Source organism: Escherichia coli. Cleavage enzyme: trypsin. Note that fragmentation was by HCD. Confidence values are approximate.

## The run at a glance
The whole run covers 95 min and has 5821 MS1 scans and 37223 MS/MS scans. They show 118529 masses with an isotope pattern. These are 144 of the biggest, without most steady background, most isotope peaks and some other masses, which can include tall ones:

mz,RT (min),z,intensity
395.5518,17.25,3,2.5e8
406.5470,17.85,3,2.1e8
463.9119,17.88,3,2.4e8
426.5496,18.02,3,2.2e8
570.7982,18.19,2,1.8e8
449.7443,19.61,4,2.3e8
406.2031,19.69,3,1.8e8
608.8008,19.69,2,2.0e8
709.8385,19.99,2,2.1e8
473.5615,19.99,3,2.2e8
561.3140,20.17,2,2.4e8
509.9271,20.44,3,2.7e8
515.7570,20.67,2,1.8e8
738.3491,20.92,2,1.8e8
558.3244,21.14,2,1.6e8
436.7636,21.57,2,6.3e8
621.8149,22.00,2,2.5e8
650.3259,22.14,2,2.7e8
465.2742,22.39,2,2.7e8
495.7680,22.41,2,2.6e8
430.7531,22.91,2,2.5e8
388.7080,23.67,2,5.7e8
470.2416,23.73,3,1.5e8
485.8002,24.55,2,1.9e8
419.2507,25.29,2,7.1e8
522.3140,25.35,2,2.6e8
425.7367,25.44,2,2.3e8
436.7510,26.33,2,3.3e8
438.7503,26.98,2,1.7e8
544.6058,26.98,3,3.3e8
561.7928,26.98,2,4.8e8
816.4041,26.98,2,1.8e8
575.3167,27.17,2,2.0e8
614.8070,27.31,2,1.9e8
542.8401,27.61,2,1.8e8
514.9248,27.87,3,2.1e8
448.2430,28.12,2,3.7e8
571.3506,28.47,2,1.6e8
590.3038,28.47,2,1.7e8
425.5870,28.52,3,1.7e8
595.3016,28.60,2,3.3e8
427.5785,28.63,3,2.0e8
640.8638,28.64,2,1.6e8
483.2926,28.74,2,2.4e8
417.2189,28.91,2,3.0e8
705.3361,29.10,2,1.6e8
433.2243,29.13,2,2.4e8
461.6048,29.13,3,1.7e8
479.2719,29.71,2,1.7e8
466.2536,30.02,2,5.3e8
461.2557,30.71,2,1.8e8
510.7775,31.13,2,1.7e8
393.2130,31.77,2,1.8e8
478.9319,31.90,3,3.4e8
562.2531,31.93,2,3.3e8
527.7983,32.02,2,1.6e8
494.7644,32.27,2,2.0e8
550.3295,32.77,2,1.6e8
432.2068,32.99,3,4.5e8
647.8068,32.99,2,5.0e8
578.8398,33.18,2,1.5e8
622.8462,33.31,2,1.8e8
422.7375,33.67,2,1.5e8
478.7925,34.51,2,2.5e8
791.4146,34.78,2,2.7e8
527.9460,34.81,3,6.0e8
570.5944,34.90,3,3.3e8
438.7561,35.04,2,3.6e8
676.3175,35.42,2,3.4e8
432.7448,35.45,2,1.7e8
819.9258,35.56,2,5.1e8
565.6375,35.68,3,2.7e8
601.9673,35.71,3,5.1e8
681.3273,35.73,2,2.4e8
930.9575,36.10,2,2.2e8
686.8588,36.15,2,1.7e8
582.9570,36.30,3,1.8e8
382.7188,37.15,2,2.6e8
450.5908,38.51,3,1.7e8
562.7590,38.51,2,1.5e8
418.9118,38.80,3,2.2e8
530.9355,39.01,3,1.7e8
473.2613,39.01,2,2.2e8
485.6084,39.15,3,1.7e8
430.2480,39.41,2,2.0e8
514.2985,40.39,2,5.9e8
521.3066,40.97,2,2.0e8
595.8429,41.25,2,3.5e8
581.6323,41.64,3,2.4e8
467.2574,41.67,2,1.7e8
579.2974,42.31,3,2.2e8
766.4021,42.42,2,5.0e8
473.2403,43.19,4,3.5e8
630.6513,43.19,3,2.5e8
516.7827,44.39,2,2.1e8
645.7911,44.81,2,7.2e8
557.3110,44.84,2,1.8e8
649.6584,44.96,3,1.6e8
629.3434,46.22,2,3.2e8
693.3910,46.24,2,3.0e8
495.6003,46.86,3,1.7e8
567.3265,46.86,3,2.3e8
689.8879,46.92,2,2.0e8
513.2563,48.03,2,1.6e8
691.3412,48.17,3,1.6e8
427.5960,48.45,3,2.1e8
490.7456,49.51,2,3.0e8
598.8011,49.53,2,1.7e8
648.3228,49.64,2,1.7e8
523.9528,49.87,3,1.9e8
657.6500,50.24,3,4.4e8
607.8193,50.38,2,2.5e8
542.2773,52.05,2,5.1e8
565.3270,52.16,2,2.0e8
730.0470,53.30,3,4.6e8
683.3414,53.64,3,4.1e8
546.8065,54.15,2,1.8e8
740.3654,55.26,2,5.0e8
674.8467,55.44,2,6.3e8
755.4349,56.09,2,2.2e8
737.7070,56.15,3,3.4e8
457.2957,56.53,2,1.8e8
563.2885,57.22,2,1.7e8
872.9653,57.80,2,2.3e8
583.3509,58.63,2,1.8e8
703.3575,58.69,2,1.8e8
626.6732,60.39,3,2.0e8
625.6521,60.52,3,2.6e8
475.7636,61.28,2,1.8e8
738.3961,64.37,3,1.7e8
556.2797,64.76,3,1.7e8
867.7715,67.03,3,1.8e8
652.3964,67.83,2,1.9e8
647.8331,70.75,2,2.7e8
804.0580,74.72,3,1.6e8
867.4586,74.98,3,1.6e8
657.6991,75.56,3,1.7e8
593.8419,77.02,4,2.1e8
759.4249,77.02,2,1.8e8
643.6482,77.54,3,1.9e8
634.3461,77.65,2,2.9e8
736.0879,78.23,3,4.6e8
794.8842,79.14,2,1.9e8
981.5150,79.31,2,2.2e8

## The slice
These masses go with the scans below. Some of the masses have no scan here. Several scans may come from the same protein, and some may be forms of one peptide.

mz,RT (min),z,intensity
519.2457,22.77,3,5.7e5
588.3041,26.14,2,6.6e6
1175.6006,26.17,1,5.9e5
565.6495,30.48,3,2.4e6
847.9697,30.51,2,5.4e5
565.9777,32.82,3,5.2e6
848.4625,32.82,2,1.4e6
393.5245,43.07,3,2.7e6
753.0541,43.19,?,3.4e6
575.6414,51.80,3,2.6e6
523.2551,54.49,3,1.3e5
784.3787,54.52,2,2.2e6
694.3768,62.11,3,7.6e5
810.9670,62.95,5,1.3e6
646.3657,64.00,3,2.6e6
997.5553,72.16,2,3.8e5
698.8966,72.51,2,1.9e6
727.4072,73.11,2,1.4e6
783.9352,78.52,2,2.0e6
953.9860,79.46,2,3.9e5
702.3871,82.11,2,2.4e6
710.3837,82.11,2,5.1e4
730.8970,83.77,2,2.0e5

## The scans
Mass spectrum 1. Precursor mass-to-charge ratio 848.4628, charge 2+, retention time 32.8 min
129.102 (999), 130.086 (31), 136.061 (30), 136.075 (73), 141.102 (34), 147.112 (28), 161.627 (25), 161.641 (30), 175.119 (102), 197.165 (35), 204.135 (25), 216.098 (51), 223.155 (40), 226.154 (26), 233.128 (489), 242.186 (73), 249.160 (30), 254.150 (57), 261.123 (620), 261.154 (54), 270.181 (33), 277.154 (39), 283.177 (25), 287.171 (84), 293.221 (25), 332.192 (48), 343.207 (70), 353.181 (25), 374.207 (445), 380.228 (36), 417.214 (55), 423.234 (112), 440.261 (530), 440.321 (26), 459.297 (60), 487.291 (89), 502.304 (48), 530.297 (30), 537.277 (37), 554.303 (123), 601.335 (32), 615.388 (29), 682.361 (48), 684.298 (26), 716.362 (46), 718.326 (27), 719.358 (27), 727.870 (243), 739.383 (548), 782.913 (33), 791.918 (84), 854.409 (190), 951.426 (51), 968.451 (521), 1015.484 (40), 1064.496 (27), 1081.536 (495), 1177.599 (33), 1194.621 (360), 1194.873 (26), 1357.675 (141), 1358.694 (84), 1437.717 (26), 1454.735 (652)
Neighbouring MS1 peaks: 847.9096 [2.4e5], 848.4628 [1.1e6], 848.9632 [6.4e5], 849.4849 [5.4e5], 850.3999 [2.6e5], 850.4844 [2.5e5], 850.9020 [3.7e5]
Likeliest peptide: IKPYLLNN(deam)GQNPPAR
Estimated probability: 0.99
Source protein: Succinate dehydrogenase iron-sulfur subunit (sdhB, P07014)
Ion assignments:
* 136.075 = imm Y
* 175.119 = y1
* 226.154 = internal KP
* 233.128 = internal PY-CO
* 242.186 = b2
* 249.160 = internal YL-CO
* 261.123 = internal PY
* 277.154 = internal YL
* 343.207 = y3
* 374.207 = internal PYL
* 423.234 = y4-NH3
* 440.261 = y4
* 487.291 = internal PYLL
* 502.304 = b4
* 537.277 = y5-NH3
* 554.303 = y5
* 601.335 = internal PYLLN
* 615.388 = b5
* 682.361 = y6
* 716.362 = internal PYLLNN(deam)
* 719.358 = y13-NH3^2
* 727.870 = y13^2
* 739.383 = y7
* 791.918 = y14^2
* 854.409 = y8
* 951.426 = y9-NH3
* 968.451 = y9
* 1081.536 = y10
* 1177.599 = y11-NH3
* 1194.621 = y11
* 1357.675 = y12
* 1437.717 = y13-NH3
* 1454.735 = y13

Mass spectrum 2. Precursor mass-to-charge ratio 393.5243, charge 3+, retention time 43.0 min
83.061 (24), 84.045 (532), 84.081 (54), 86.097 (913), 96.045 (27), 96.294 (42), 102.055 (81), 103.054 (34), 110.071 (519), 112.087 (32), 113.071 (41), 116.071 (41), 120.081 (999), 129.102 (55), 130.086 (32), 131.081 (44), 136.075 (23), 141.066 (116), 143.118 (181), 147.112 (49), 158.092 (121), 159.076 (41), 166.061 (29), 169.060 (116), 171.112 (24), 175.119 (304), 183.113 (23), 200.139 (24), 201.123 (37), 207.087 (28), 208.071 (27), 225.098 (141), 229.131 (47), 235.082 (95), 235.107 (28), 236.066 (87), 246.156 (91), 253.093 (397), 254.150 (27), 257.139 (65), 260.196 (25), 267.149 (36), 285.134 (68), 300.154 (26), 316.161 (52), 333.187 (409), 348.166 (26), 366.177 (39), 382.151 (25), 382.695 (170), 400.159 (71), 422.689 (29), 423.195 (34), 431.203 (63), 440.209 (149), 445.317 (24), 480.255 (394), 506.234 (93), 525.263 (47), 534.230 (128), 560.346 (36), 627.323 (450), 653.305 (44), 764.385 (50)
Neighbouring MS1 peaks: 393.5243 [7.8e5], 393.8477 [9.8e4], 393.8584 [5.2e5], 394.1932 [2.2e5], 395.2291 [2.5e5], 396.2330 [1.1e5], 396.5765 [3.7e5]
Likeliest peptide: EGLDHFFSAR
Estimated probability: 0.99
Source protein: Mannosyl-3-phosphoglycerate phosphatase (yedP, Q8XB99)
Ion assignments:
* 84.045 = imm E-H2O
* 86.097 = imm L/I
* 102.055 = a1
* 110.071 = imm H
* 112.087 = imm R-NH3
* 120.081 = imm F
* 143.118 = internal GL-CO
* 158.092 = y1-NH3
* 159.076 = a2
* 169.060 = b2-H2O
* 171.112 = internal GL
* 175.119 = y1
* 225.098 = internal DH-CO
* 229.131 = y2-NH3
* 235.107 = internal FS
* 246.156 = y2
* 253.093 = internal DH
* 257.139 = internal HF-CO
* 285.134 = internal HF
* 300.154 = b3
* 316.161 = y3-NH3
* 333.187 = y3
* 366.177 = internal LDH
* 382.695 = y6^2
* 400.159 = internal DHF
* 423.195 = internal GLDH
* 431.203 = y7-H2O^2
* 440.209 = y7^2
* 480.255 = y4
* 525.263 = y9^2
* 534.230 = b5-H2O
* 627.323 = y5
* 764.385 = y6

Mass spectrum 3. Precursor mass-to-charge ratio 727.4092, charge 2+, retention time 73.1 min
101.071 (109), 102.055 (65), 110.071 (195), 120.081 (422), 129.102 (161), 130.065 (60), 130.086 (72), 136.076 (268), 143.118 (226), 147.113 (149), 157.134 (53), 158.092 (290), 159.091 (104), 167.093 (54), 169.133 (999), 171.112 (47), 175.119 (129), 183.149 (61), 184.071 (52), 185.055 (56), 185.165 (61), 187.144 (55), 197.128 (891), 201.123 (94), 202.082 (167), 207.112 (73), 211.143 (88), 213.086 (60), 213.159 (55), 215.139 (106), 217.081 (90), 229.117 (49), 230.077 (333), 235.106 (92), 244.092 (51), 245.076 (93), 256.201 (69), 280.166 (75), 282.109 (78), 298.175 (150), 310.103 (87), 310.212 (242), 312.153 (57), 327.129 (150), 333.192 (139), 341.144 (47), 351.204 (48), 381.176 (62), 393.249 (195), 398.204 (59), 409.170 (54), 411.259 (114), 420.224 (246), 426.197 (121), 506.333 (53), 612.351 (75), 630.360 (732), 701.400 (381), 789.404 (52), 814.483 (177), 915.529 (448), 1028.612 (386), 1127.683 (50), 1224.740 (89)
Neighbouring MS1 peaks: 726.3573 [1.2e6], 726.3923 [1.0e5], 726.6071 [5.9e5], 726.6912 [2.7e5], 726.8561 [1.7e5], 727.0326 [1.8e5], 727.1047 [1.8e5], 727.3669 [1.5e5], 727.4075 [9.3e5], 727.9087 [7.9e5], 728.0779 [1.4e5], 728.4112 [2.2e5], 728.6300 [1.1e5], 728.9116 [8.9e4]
Likeliest peptide: (cam)-GDPVITIAPLSWK
Estimated probability: 0.65
Other candidates: another sequence or form, 0.35
Source protein: Protein YdgA (ydgA, P77804), if the peptide is right
Ion assignments:
* 129.102 = y1-H2O
* 130.086 = y1-NH3
* 147.113 = y1
* 159.091 = imm W
* 202.082 = a2
* 230.077 = b2
* 280.166 = internal PLS-H2O
* 298.175 = internal PLS
* 310.212 = internal PVI
* 312.153 = internal DPV
* 327.129 = b3
* 333.192 = y2
* 351.204 = y6^2
* 398.204 = a4
* 411.259 = internal PVIT
* 420.224 = y3
* 426.197 = b4
* 612.351 = y5-H2O
* 630.360 = y5
* 701.400 = y6
* 814.483 = y7
* 915.529 = y8
* 1028.612 = y9
* 1127.683 = y10
* 1224.740 = y11

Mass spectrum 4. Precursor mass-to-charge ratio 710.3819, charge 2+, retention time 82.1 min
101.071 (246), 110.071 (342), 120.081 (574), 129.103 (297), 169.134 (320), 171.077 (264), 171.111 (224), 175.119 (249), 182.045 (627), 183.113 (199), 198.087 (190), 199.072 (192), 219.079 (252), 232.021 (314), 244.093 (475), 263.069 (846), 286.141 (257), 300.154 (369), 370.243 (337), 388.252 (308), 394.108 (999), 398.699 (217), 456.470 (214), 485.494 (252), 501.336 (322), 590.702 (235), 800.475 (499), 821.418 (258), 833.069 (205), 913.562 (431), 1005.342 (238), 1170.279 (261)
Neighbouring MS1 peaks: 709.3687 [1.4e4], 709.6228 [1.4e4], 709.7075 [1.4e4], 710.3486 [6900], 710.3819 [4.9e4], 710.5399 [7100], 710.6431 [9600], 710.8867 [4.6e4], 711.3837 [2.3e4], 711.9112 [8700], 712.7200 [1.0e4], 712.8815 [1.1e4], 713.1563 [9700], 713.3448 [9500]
Likeliest peptide: DM(ox)MLLDALIQLK
Estimated probability: 0.95
Source protein: Succinate dehydrogenase iron-sulfur subunit (sdhB, P07014)
Ion assignments:
* 101.071 = imm Q
* 129.103 = y1-H2O
* 199.072 = b2-CH4SO
* 263.069 = b2
* 300.154 = internal LDA
* 370.243 = y3-H2O
* 388.252 = y3
* 394.108 = b3
* 501.336 = y4
* 800.475 = y7
* 913.562 = y8

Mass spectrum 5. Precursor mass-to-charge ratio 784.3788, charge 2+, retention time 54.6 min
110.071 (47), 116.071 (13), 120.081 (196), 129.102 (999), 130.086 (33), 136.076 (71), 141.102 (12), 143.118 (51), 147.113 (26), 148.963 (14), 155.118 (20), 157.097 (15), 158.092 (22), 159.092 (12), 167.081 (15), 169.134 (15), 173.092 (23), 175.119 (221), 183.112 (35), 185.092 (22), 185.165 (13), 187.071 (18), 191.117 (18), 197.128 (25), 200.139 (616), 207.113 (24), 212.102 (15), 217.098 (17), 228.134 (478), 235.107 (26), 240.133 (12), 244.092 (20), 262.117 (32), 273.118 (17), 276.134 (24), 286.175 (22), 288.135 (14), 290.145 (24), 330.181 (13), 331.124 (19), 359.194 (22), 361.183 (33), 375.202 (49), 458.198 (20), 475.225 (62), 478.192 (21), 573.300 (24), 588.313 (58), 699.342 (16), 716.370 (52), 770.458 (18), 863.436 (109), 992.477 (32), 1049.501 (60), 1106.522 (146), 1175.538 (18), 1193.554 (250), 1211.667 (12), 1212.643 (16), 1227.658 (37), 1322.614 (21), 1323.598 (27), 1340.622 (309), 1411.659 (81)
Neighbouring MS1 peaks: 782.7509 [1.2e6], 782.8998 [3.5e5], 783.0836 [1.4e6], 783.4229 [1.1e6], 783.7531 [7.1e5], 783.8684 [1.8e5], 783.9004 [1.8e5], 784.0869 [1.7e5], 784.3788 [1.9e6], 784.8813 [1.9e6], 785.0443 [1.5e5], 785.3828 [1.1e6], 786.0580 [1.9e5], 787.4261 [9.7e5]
Likeliest peptide: (cam)-VAFSGGEFQLNADR
Estimated probability: 0.85
Other candidates: another sequence or form, 0.15
Source protein: Protein YdgA (ydgA, P77804)
Ion assignments:
* 120.081 = imm F
* 129.102 = a1
* 157.097 = b1
* 158.092 = y1-NH3
* 175.119 = y1
* 187.071 = internal GE
* 200.139 = a2
* 207.113 = internal FS-CO
* 217.098 = internal FS-H2O
* 228.134 = b2
* 235.107 = internal FS
* 244.092 = internal GGE
* 273.118 = y2-NH3
* 276.134 = internal FQ
* 290.145 = y2
* 331.124 = internal SGGE
* 361.183 = y3
* 375.202 = b3
* 458.198 = y4-NH3
* 475.225 = y4
* 588.313 = y5
* 699.342 = y6-NH3
* 716.370 = y6
* 863.436 = y7
* 992.477 = y8
* 1049.501 = y9
* 1106.522 = y10
* 1175.538 = y11-H2O
* 1193.554 = y11
* 1322.614 = y12-H2O
* 1323.598 = y12-NH3
* 1340.622 = y12
* 1411.659 = y13

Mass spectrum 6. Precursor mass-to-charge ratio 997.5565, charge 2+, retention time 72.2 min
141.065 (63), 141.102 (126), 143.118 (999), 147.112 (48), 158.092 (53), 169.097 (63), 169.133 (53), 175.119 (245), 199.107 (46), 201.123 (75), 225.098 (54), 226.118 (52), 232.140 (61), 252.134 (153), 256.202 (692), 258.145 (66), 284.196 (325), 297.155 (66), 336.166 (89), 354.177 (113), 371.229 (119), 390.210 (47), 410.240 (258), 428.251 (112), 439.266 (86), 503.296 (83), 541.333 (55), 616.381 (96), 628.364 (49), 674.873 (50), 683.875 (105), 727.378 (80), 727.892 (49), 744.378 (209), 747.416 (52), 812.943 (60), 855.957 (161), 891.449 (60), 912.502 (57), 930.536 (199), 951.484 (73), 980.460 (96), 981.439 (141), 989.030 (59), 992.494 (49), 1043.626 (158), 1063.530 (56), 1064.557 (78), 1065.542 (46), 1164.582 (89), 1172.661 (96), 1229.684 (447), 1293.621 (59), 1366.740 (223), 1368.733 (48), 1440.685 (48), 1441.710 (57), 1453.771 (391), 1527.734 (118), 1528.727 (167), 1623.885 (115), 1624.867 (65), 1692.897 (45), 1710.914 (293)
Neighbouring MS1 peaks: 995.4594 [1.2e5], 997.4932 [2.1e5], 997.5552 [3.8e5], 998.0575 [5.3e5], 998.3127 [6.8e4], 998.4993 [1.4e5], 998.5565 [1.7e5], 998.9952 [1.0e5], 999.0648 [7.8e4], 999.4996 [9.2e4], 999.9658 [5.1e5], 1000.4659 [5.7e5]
Likeliest peptide: (cam)-IISGISHGEISQVLNTLR
Estimated probability: 0.80
Other candidates: another sequence or form, 0.20
Source protein: Mannosyl-3-phosphoglycerate phosphatase (yedP, Q8XB99), if the peptide is right
Ion assignments:
* 143.118 = a1
* 158.092 = y1-NH3
* 175.119 = y1
* 201.123 = internal IS
* 225.098 = internal SH
* 256.202 = a2
* 258.145 = internal ISG
* 284.196 = b2
* 371.229 = b3
* 410.240 = b4-H2O
* 428.251 = b4
* 503.296 = y4
* 541.333 = b5
* 616.381 = y5
* 628.364 = b6
* 674.873 = y12-H2O^2
* 683.875 = y12^2
* 747.416 = b7-H2O
* 855.957 = y16^2
* 912.502 = y17^2
* 930.536 = y8
* 951.484 = b9
* 989.030 = p-NH3^2
* 1043.626 = y9
* 1064.557 = b10
* 1172.661 = y10
* 1229.684 = y11
* 1366.740 = y12
* 1453.771 = y13
* 1623.885 = y15
* 1692.897 = y16-H2O
* 1710.914 = y16

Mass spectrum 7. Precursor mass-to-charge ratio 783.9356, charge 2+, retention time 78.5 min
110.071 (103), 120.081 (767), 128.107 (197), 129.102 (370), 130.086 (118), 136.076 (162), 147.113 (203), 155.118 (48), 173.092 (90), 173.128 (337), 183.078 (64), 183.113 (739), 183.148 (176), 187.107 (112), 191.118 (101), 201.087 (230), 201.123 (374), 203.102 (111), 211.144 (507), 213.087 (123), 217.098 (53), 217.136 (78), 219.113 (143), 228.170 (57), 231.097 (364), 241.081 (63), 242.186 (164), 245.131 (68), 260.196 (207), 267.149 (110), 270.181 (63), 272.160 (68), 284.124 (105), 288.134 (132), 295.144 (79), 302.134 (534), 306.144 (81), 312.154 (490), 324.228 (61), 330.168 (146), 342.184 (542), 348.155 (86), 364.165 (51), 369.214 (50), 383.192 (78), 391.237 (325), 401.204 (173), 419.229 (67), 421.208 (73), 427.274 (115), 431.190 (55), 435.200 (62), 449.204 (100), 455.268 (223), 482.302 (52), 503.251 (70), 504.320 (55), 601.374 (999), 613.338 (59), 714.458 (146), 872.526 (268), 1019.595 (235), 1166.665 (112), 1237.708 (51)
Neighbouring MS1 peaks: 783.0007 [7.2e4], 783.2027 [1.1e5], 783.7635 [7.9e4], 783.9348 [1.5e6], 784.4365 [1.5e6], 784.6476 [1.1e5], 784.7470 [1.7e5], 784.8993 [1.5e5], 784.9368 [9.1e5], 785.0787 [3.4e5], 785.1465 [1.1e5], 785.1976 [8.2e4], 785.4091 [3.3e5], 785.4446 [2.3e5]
Likeliest peptide: VTEAFFSALPLMLK
Estimated probability: 0.99
Source protein: Protein YdgA (ydgA, P77804)
Ion assignments:
* 120.081 = imm F
* 129.102 = y1-H2O
* 130.086 = y1-NH3
* 147.113 = y1
* 173.092 = internal EA-CO
* 173.128 = a2
* 183.078 = internal EA-H2O
* 183.113 = b2-H2O
* 183.148 = internal LP-CO
* 191.118 = internal AF-CO
* 201.087 = internal EA
* 201.123 = b2
* 203.102 = internal TE-CO
* 211.144 = internal LP
* 213.087 = internal TE-H2O
* 217.136 = internal LM-CO
* 219.113 = internal AF
* 231.097 = internal TE
* 242.186 = y2-H2O
* 245.131 = internal LM
* 260.196 = y2
* 267.149 = internal FF-CO
* 272.160 = internal SAL
* 284.124 = internal TEA-H2O
* 288.134 = internal FSA-H2O
* 295.144 = internal FF
* 302.134 = internal TEA
* 306.144 = internal FSA
* 312.154 = b3-H2O
* 324.228 = internal LPL
* 330.168 = b3
* 342.184 = internal PLM
* 348.155 = internal EAF
* 369.214 = internal SALP
* 383.192 = b4-H2O
* 391.237 = y3
* 401.204 = b4
* 419.229 = internal FSAL
* 449.204 = internal TEAF
* 455.268 = internal LPLM
* 504.320 = y4
* 601.374 = y5
* 714.458 = y6
* 872.526 = y8
* 1019.595 = y9
* 1166.665 = y10
* 1237.708 = y11

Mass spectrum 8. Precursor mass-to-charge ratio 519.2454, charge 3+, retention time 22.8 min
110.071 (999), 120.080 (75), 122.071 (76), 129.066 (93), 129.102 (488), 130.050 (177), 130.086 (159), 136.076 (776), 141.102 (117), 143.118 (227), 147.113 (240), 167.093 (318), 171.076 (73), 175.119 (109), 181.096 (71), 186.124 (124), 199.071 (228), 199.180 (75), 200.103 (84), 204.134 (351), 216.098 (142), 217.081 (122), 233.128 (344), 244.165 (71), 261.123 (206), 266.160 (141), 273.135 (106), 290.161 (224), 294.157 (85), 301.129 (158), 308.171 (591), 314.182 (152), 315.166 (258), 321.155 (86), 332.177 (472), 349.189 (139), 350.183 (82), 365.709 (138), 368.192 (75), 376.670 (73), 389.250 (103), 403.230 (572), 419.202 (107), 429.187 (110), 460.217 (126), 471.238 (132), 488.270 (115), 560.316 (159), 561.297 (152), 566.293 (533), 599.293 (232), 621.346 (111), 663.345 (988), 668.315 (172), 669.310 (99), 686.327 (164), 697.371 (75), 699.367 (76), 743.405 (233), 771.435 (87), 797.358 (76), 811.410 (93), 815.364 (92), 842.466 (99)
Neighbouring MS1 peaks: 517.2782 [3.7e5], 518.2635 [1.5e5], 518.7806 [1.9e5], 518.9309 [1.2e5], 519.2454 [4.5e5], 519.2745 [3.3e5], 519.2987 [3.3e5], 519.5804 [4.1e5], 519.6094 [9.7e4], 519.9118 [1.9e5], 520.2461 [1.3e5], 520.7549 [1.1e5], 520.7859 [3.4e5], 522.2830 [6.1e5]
Likeliest peptide: no confident match

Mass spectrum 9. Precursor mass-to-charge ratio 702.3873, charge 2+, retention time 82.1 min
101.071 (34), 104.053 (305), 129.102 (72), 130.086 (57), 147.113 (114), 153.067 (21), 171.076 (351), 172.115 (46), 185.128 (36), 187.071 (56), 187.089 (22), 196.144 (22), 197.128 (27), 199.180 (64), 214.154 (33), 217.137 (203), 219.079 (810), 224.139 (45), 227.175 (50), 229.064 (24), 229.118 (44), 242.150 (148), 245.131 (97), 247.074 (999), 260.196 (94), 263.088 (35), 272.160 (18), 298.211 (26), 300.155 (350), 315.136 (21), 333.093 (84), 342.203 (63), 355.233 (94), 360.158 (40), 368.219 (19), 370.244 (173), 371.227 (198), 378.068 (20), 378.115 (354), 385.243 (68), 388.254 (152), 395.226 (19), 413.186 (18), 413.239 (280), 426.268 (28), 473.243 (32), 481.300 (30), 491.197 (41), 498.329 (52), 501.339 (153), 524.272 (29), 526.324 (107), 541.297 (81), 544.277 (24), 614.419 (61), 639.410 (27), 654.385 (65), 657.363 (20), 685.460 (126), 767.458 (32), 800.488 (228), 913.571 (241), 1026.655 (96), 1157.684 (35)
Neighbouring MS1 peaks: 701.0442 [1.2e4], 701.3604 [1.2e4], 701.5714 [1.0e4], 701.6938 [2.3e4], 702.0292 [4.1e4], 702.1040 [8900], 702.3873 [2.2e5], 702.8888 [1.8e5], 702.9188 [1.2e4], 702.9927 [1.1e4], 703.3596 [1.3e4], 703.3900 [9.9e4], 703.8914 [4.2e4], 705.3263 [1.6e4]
Compared with scan 4, this peptide measures about 15.99 Da lighter. The peaks in common include that scan's y3, y4, y7 and y8. Shifted by that mass: that scan's b2 to 247.074, b3 to 378.115.
Likeliest peptide: DMMLLDALIQLK
Estimated probability: 0.99
Source protein: Succinate dehydrogenase iron-sulfur subunit (sdhB, P07014)
Ion assignments:
* 101.071 = imm Q
* 104.053 = imm M
* 129.102 = y1-H2O
* 130.086 = y1-NH3
* 147.113 = y1
* 185.128 = internal AL
* 187.071 = internal DA
* 199.180 = internal LL-CO
* 214.154 = internal IQ-CO
* 217.137 = internal ML-CO
* 219.079 = a2
* 227.175 = internal LL
* 229.064 = b2-H2O
* 229.118 = internal LD
* 242.150 = internal IQ
* 245.131 = internal ML
* 247.074 = b2
* 260.196 = y2
* 263.088 = internal MM
* 298.211 = internal ALI
* 300.155 = internal LDA
* 342.203 = internal LLD
* 355.233 = internal LIQ
* 370.244 = y3-H2O
* 371.227 = y3-NH3
* 378.115 = b3
* 388.254 = y3
* 413.239 = internal LLDA
* 426.268 = internal ALIQ
* 473.243 = internal MLLD
* 491.197 = b4
* 501.339 = y4
* 614.419 = y5
* 685.460 = y6
* 800.488 = y7
* 913.571 = y8
* 1026.655 = y9
* 1157.684 = y10

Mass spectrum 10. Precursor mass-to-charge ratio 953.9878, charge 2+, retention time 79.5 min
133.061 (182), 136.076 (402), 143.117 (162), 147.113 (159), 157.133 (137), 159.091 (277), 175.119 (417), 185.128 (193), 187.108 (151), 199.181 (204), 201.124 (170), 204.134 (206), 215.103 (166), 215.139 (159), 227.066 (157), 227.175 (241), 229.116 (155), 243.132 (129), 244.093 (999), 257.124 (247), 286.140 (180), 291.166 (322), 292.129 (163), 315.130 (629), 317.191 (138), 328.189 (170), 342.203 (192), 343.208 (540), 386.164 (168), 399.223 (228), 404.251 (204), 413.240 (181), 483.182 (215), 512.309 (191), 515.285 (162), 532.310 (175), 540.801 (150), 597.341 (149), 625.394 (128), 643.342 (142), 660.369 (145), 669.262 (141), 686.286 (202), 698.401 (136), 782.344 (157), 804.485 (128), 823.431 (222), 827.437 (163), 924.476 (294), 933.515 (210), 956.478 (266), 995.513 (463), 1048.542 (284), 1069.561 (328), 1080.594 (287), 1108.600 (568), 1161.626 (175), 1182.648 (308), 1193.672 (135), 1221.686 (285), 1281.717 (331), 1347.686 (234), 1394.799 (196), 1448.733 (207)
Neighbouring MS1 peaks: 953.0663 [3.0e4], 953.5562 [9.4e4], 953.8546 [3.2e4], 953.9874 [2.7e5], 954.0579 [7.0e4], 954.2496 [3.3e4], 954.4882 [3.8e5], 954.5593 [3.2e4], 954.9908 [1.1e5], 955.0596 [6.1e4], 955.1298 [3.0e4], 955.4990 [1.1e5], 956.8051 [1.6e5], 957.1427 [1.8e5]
Likeliest peptide: DQAANWIIATYQQLSGK
Estimated probability: 0.99
Source protein: Mannosyl-3-phosphoglycerate phosphatase (yedP, Q8XB99)
Ion assignments:
* 136.076 = imm Y
* 147.113 = y1
* 157.133 = internal IA-CO
* 159.091 = imm W
* 185.128 = internal IA
* 187.108 = y2-NH3
* 199.181 = internal II-CO
* 201.124 = internal LS
* 204.134 = y2
* 227.066 = b2-NH3
* 227.175 = internal II
* 244.093 = b2
* 257.124 = internal QQ
* 291.166 = y3
* 292.129 = internal YQ
* 315.130 = b3
* 386.164 = b4
* 404.251 = y4
* 483.182 = b5-NH3
* 515.285 = y5-NH3
* 532.310 = y5
* 643.342 = y6-NH3
* 660.369 = y6
* 669.262 = b6-NH3
* 686.286 = b6
* 782.344 = b7-NH3
* 823.431 = y7
* 924.476 = y8
* 995.513 = y9
* 1108.600 = y10
* 1221.686 = y11

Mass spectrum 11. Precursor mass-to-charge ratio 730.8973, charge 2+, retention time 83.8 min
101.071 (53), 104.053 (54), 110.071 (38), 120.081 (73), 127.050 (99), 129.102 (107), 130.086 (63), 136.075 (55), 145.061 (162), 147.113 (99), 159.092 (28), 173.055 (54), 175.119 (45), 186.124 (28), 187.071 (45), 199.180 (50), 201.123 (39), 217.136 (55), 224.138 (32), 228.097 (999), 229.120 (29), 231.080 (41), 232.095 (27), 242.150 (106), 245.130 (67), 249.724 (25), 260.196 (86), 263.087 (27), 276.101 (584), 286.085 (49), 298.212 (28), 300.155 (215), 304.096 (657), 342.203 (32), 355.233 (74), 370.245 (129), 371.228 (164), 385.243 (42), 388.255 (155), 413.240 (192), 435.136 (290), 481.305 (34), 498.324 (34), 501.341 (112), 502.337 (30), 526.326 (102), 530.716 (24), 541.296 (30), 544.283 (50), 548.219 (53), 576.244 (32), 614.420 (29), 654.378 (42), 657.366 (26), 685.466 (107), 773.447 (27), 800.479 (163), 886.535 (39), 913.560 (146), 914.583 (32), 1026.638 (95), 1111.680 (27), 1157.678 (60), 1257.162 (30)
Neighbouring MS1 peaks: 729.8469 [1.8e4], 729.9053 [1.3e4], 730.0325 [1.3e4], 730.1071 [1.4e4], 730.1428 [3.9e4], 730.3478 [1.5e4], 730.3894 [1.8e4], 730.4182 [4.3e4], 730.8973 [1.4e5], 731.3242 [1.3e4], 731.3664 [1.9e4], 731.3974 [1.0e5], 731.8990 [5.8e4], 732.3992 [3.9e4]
Against scan 9, this peptide measures about 57.02 Da heavier. Recurring here: that scan's y3, y4, y5, y6, y7, y8, y9 and y10. Shifted by that mass: scan 9's b2 to 304.096, b3 to 435.136, b4 to 548.219.
Likeliest peptide: (cam)-DMMLLDALIQLK
Estimated probability: 0.85
Other candidates: another sequence or form, 0.15
Source protein: Succinate dehydrogenase iron-sulfur subunit (sdhB, P07014)
Ion assignments:
* 101.071 = imm Q
* 104.053 = imm M
* 129.102 = y1-H2O
* 130.086 = y1-NH3
* 145.061 = a1
* 147.113 = y1
* 173.055 = b1
* 187.071 = internal DA
* 201.123 = internal LD-CO
* 217.136 = internal ML-CO
* 229.120 = internal LD
* 242.150 = internal IQ
* 245.130 = internal ML
* 260.196 = y2
* 263.087 = internal MM
* 276.101 = a2
* 286.085 = b2-H2O
* 298.212 = internal ALI
* 300.155 = internal LDA
* 304.096 = b2
* 342.203 = internal LLD
* 355.233 = internal LIQ
* 370.245 = y3-H2O
* 371.228 = y3-NH3
* 388.255 = y3
* 413.240 = internal LLDA
* 435.136 = b3
* 501.341 = y4
* 548.219 = b4
* 614.420 = y5
* 685.466 = y6
* 800.479 = y7
* 913.560 = y8
* 1026.638 = y9
* 1157.678 = y10

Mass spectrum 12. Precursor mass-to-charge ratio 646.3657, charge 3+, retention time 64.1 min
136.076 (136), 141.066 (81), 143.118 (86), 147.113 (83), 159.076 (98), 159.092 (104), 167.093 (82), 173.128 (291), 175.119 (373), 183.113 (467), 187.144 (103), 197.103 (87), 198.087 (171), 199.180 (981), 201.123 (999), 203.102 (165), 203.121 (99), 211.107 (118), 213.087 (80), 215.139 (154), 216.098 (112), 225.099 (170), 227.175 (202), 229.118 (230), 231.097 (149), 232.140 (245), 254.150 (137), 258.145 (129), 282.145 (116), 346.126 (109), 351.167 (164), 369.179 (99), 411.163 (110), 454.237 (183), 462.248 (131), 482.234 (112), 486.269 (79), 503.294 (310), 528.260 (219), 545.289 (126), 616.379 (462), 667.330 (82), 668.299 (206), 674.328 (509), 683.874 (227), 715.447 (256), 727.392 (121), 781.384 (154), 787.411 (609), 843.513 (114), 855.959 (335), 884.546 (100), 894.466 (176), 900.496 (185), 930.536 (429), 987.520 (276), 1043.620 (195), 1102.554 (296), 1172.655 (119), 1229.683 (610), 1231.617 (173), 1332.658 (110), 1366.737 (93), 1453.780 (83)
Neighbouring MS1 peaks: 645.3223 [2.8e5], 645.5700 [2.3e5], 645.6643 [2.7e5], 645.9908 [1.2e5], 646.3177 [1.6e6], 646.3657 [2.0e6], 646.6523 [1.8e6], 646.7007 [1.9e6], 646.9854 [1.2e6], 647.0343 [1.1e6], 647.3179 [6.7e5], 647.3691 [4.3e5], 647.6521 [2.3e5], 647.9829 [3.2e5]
Likeliest peptide: IISGISHGEISQVLNTLR
Estimated probability: 0.99
Source protein: Mannosyl-3-phosphoglycerate phosphatase (yedP, Q8XB99)
Ion assignments:
* 175.119 = y1
* 199.180 = a2
* 227.175 = b2
* 258.145 = internal ISG
* 411.163 = internal SHGE
* 486.269 = y4-NH3
* 503.294 = y4
* 616.379 = y5
* 683.874 = y12^2
* 715.447 = y6
* 727.392 = y13^2
* 855.959 = y16^2
* 894.466 = b9
* 930.536 = y8
* 1043.620 = y9
* 1172.655 = y10
* 1229.683 = y11
* 1366.737 = y12
* 1453.780 = y13

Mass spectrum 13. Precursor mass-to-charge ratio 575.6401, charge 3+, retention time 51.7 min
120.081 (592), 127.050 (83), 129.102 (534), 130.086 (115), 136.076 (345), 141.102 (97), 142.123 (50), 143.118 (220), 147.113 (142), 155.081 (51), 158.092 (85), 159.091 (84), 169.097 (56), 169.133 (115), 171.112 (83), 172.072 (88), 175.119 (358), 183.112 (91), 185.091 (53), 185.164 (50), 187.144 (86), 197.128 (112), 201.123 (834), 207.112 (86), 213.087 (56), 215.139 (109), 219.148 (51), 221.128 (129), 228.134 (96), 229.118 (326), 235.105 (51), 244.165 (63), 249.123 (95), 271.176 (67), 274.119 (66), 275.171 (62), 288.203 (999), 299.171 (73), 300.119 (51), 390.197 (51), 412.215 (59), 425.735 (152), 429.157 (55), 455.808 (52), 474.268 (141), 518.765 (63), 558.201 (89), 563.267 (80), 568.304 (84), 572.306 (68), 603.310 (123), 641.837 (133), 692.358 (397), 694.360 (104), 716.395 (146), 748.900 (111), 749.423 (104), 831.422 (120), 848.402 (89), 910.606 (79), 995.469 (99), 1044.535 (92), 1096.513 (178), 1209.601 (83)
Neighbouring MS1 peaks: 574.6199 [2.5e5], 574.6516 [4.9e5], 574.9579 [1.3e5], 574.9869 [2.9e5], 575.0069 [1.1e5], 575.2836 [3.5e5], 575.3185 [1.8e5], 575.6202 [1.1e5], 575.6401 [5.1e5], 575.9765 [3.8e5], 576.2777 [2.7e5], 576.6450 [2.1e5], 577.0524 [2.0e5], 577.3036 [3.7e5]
Likeliest peptide: DLITFVADRPGHDLR
Estimated probability: 0.99
Source protein: dTDP-glucose 4,6-dehydratase 2 (rffG, P27830)
Ion assignments:
* 120.081 = imm F
* 143.118 = internal VA-CO
* 155.081 = internal PG
* 158.092 = y1-NH3
* 171.112 = internal VA
* 175.119 = y1
* 187.144 = internal IT-CO
* 197.128 = internal IT-H2O
* 201.123 = a2
* 215.139 = internal IT
* 221.128 = internal TF-CO
* 229.118 = b2
* 249.123 = internal TF
* 271.176 = y2-NH3
* 288.203 = y2
* 425.735 = y7^2
* 518.765 = y9^2
* 568.304 = y10^2
* 572.306 = b5-H2O
* 641.837 = y11^2
* 692.358 = y12^2
* 694.360 = y6
* 748.900 = y13^2

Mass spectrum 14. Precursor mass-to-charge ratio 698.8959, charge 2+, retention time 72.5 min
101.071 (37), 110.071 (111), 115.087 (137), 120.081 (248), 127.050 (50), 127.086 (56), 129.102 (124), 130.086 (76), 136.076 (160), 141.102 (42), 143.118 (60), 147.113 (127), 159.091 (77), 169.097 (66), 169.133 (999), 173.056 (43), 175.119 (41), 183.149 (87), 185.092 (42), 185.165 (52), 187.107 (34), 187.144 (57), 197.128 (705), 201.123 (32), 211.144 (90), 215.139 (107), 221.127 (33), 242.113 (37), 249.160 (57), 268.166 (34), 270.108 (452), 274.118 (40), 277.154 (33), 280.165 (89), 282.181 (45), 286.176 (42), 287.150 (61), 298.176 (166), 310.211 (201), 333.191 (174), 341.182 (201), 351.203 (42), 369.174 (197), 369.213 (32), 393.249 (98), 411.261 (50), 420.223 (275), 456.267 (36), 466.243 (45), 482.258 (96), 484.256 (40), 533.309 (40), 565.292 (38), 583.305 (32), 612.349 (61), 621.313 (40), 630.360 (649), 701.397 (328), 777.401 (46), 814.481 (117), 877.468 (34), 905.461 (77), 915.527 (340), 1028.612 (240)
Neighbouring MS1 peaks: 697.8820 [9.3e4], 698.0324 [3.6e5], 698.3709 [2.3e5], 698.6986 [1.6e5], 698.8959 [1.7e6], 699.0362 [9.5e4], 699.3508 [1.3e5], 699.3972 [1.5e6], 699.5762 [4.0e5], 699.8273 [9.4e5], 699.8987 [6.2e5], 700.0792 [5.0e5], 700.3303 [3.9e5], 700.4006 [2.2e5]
Likeliest peptide: GDPVITIAPLSWK
Estimated probability: 0.99
Source protein: Protein YdgA (ydgA, P77804)
Ion assignments:
* 129.102 = y1-H2O
* 130.086 = y1-NH3
* 141.102 = internal AP-CO
* 147.113 = y1
* 159.091 = imm W
* 169.097 = internal AP
* 169.133 = internal PV-CO
* 173.056 = b2
* 183.149 = internal PL-CO
* 187.144 = internal IT-CO
* 197.128 = internal PV
* 201.123 = internal LS
* 211.144 = internal PL
* 215.139 = internal IT
* 242.113 = a3
* 268.166 = internal TIA-H2O
* 270.108 = b3
* 274.118 = internal SW
* 280.165 = internal PLS-H2O
* 282.181 = internal IAP
* 286.176 = internal TIA
* 298.176 = internal PLS
* 310.211 = internal PVI
* 333.191 = y2
* 341.182 = a4
* 351.203 = y6^2
* 369.174 = b4
* 369.213 = internal APLS
* 411.261 = internal PVIT
* 420.223 = y3
* 482.258 = b5
* 484.256 = internal PLSW
* 533.309 = y4
* 565.292 = b6-H2O
* 583.305 = b6
* 612.349 = y5-H2O
* 630.360 = y5
* 701.397 = y6
* 814.481 = y7
* 915.527 = y8
* 1028.612 = y9

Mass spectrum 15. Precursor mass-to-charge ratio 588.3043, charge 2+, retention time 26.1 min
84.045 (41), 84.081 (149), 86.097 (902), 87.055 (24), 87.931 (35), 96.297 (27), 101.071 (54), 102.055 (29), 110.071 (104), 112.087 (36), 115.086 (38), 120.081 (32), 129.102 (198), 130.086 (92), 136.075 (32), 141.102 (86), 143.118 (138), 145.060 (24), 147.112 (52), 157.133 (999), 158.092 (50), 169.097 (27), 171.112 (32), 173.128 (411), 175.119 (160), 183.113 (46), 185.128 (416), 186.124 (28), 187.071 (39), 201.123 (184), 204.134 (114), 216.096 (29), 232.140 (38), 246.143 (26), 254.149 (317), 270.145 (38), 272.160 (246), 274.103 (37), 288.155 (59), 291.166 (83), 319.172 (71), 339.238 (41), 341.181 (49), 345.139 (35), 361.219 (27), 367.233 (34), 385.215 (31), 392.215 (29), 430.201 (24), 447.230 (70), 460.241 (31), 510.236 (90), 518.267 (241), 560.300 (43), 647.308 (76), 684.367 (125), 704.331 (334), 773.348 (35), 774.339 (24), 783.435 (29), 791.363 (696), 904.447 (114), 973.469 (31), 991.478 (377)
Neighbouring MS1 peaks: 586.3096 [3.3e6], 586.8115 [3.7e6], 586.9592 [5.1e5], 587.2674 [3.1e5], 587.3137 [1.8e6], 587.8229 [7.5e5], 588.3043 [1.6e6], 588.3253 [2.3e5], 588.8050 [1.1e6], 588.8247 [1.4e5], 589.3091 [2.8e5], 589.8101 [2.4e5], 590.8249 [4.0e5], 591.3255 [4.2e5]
Likeliest peptide: AISLSGEAQSGR
Estimated probability: 0.99
Source protein: Protein YdgA (ydgA, P77804)
Ion assignments:
* 84.045 = imm E-H2O
* 86.097 = imm L/I
* 101.071 = imm Q
* 102.055 = imm E
* 112.087 = imm R-NH3
* 145.060 = internal SG
* 157.133 = a2
* 158.092 = y1-NH3
* 173.128 = internal IS-CO
* 175.119 = y1
* 183.113 = internal IS-H2O
* 185.128 = b2
* 187.071 = internal GE
* 201.123 = internal IS
* 216.096 = internal QS
* 232.140 = y2
* 254.149 = b3-H2O
* 270.145 = internal SLS-H2O
* 272.160 = b3
* 274.103 = internal SGE
* 288.155 = internal SLS
* 319.172 = y3
* 345.139 = internal SGEA
* 367.233 = b4-H2O
* 430.201 = y4-NH3
* 447.230 = y4
* 518.267 = y5
* 647.308 = y6
* 704.331 = y7
* 773.348 = y8-H2O
* 774.339 = y8-NH3
* 791.363 = y8
* 904.447 = y9
* 973.469 = y10-H2O
* 991.478 = y10

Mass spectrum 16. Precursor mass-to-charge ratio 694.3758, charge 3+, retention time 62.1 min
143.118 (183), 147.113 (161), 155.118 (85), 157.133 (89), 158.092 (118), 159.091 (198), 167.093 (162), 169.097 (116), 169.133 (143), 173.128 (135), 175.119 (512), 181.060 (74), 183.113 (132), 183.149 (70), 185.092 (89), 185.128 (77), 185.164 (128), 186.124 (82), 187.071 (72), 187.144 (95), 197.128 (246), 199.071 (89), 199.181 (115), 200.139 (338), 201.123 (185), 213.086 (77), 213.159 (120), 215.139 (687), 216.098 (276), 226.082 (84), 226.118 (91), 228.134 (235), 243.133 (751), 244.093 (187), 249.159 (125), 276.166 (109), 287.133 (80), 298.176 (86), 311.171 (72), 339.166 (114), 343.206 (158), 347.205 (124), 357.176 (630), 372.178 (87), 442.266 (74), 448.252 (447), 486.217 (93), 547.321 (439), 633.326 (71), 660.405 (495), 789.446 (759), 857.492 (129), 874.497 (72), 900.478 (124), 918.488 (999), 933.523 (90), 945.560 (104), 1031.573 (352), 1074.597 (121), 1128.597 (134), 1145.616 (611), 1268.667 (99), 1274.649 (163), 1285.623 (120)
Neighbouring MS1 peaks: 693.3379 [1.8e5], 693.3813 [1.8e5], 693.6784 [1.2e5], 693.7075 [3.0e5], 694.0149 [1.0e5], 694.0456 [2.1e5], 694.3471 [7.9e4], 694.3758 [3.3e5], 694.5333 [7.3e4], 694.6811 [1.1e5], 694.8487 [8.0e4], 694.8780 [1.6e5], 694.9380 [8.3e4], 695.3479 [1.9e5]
Likeliest peptide: SQAALTQLH(cam)EASVTLIWR
Estimated probability: 0.40
Other candidates: another sequence or form, 0.60
Source protein: Mannosyl-3-phosphoglycerate phosphatase (yedP, Q8XB99), if the peptide is right
Ion assignments:
* 158.092 = y1-NH3
* 159.091 = imm W
* 175.119 = y1
* 199.071 = b2-NH3
* 216.098 = b2
* 287.133 = b3
* 857.492 = y7-NH3
* 874.497 = y7
* 933.523 = y16^2
* 945.560 = y8
* 1074.597 = y9
* 1268.667 = y10

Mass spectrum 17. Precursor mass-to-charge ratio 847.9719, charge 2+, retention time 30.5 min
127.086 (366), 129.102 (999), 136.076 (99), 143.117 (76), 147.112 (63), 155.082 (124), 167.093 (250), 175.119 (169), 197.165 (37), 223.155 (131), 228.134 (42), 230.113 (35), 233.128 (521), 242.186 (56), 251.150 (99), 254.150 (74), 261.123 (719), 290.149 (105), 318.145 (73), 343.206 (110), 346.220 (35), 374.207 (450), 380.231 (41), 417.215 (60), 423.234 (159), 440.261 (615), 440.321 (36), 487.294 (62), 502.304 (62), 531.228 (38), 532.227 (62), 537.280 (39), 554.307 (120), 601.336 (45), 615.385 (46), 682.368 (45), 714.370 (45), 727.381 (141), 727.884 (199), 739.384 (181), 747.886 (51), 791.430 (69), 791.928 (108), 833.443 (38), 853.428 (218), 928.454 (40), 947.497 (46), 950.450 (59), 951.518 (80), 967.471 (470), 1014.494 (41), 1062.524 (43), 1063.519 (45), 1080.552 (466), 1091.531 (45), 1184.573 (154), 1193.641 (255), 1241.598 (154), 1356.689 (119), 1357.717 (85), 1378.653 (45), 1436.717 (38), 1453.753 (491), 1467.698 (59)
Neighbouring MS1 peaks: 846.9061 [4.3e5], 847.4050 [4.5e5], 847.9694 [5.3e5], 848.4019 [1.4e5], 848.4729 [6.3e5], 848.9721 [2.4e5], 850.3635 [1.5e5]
Against scan 1, the neutral mass is about 0.98 Da lighter. Shared peaks include that scan's b4, b5, y1, y3, y4, y5, y6 and y7. Moved by the same mass: that scan's y8 to 853.428, y9 to 967.471, y10 to 1080.552, y11 to 1193.641, y12 to 1356.689.
Likeliest peptide: IKPYLLNNGQNPPAR
Estimated probability: 0.99
Source protein: Succinate dehydrogenase iron-sulfur subunit (sdhB, P07014)
Ion assignments:
* 136.076 = imm Y
* 175.119 = y1
* 228.134 = internal LN
* 233.128 = internal PY-CO
* 242.186 = b2
* 261.123 = internal PY
* 343.206 = y3
* 374.207 = internal PYL
* 423.234 = y4-NH3
* 440.261 = y4
* 487.294 = internal PYLL
* 502.304 = b4
* 537.280 = y5-NH3
* 554.307 = y5
* 601.336 = internal PYLLN
* 615.385 = b5
* 682.368 = y6
* 727.381 = y13^2
* 727.884 = y13^2 iso1
* 739.384 = y7
* 791.430 = y14^2
* 791.928 = y14^2 iso1
* 853.428 = y8
* 950.450 = y9-NH3
* 967.471 = y9
* 1063.519 = y10-NH3
* 1080.552 = y10
* 1193.641 = y11
* 1356.689 = y12
* 1436.717 = y13-NH3
* 1453.753 = y13

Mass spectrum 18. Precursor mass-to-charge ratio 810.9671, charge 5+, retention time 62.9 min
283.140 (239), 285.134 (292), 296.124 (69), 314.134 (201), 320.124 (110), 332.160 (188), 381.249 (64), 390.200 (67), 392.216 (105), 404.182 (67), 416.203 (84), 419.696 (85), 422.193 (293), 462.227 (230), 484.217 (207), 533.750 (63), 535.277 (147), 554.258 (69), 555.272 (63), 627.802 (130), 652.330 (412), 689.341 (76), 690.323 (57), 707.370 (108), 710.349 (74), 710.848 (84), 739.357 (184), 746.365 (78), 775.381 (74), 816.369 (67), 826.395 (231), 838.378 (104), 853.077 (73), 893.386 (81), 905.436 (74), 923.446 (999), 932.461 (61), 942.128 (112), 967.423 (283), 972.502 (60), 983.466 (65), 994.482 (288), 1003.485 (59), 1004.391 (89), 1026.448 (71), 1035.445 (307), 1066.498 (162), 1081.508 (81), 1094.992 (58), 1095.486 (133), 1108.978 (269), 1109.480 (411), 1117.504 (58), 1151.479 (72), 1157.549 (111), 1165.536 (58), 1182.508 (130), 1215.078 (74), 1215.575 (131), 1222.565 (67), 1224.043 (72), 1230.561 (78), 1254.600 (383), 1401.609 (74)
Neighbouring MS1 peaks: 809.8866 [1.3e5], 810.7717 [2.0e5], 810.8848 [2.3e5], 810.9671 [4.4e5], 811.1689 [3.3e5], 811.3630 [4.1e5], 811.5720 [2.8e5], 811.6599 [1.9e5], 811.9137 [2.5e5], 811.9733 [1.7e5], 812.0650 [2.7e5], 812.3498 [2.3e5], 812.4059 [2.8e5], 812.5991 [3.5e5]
Likeliest peptide: FHHISTDEVYGDLHSTDDFFTETTPYAPSSPYSASK via the M+1 peak
Estimated probability: 0.99
Source protein: dTDP-glucose 4,6-dehydratase 2 (rffG, P27830)
Ion assignments:
* 285.134 = b2
* 332.160 = internal PYA
* 392.216 = y4
* 404.182 = b3-H2O
* 419.696 = b7^2
* 422.193 = b3
* 462.227 = y9^2
* 484.217 = b8^2
* 533.750 = b9^2
* 535.277 = b4
* 555.272 = y5
* 627.802 = y12^2
* 652.330 = y6
* 739.357 = y7
* 826.395 = y8
* 838.378 = b7
* 905.436 = y9-H2O
* 923.446 = y9
* 967.423 = b8
* 994.482 = y10
* 1026.448 = b18-H2O^2
* 1035.445 = b18^2
* 1066.498 = b9
* 1108.978 = b19^2
* 1109.480 = b19^2 iso1
* 1157.549 = y11
* 1182.508 = b20^2
* 1224.043 = b21-H2O^2
* 1254.600 = y12
* 1401.609 = b12

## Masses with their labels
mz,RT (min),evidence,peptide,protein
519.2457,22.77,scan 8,not assigned,-
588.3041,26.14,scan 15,AISLSGEAQSGR,ydgA
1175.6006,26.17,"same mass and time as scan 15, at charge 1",AISLSGEAQSGR,ydgA
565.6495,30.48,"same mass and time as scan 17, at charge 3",IKPYLLNNGQNPPAR,sdhB
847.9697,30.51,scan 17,IKPYLLNNGQNPPAR,sdhB
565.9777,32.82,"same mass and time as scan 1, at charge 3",IKPYLLNN(deam)GQNPPAR,sdhB
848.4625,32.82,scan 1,IKPYLLNN(deam)GQNPPAR,sdhB
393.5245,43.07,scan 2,EGLDHFFSAR,yedP
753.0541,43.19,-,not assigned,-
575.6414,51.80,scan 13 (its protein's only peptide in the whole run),DLITFVADRPGHDLR,rffG (rests on one peptide)
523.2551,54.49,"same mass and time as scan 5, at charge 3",(cam)-VAFSGGEFQLNADR,ydgA
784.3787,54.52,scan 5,(cam)-VAFSGGEFQLNADR,ydgA
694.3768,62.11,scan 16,SQAALTQLH(cam)EASVTLIWR (only a guess),"yedP, if the peptide is right"
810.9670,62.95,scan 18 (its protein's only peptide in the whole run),FHHISTDEVYGDLHSTDDFFTETTPYAPSSPYSASK via the M+1 peak,rffG (rests on one peptide)
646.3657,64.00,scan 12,IISGISHGEISQVLNTLR,yedP
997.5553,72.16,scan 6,(cam)-IISGISHGEISQVLNTLR (uncertain),"yedP, if the peptide is right"
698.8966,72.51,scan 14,GDPVITIAPLSWK,ydgA
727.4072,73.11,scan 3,(cam)-GDPVITIAPLSWK (uncertain),"ydgA, if the peptide is right"
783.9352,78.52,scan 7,VTEAFFSALPLMLK,ydgA
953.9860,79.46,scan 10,DQAANWIIATYQQLSGK,yedP
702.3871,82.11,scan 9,DMMLLDALIQLK,sdhB
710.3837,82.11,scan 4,DM(ox)MLLDALIQLK,sdhB
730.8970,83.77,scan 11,(cam)-DMMLLDALIQLK,sdhB

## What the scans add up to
- Scans 1, 4, 9, 11 and 17: 2 peptides of Succinate dehydrogenase iron-sulfur subunit (sdhB, P07014). These scans cover residues 32-43 and 117-131 of its 238 residues.
- Scans 2, 10 and 12: 3 peptides of Mannosyl-3-phosphoglycerate phosphatase (yedP, Q8XB99). These scans cover residues 91-108, 189-205 and 262-271 of its 271 residues. Scans 6 and 16 may belong here too.
- Scans 5, 7, 14 and 15: 4 peptides of Protein YdgA (ydgA, P77804). These scans cover residues 171-184, 188-199 and 338-364 of its 502 residues. Scan 3 may belong here too.
- Scans 13 and 18: 2 peptides of dTDP-glucose 4,6-dehydratase 2 (rffG, P27830). These scans cover residues 129-164 and 286-300 of its 355 residues.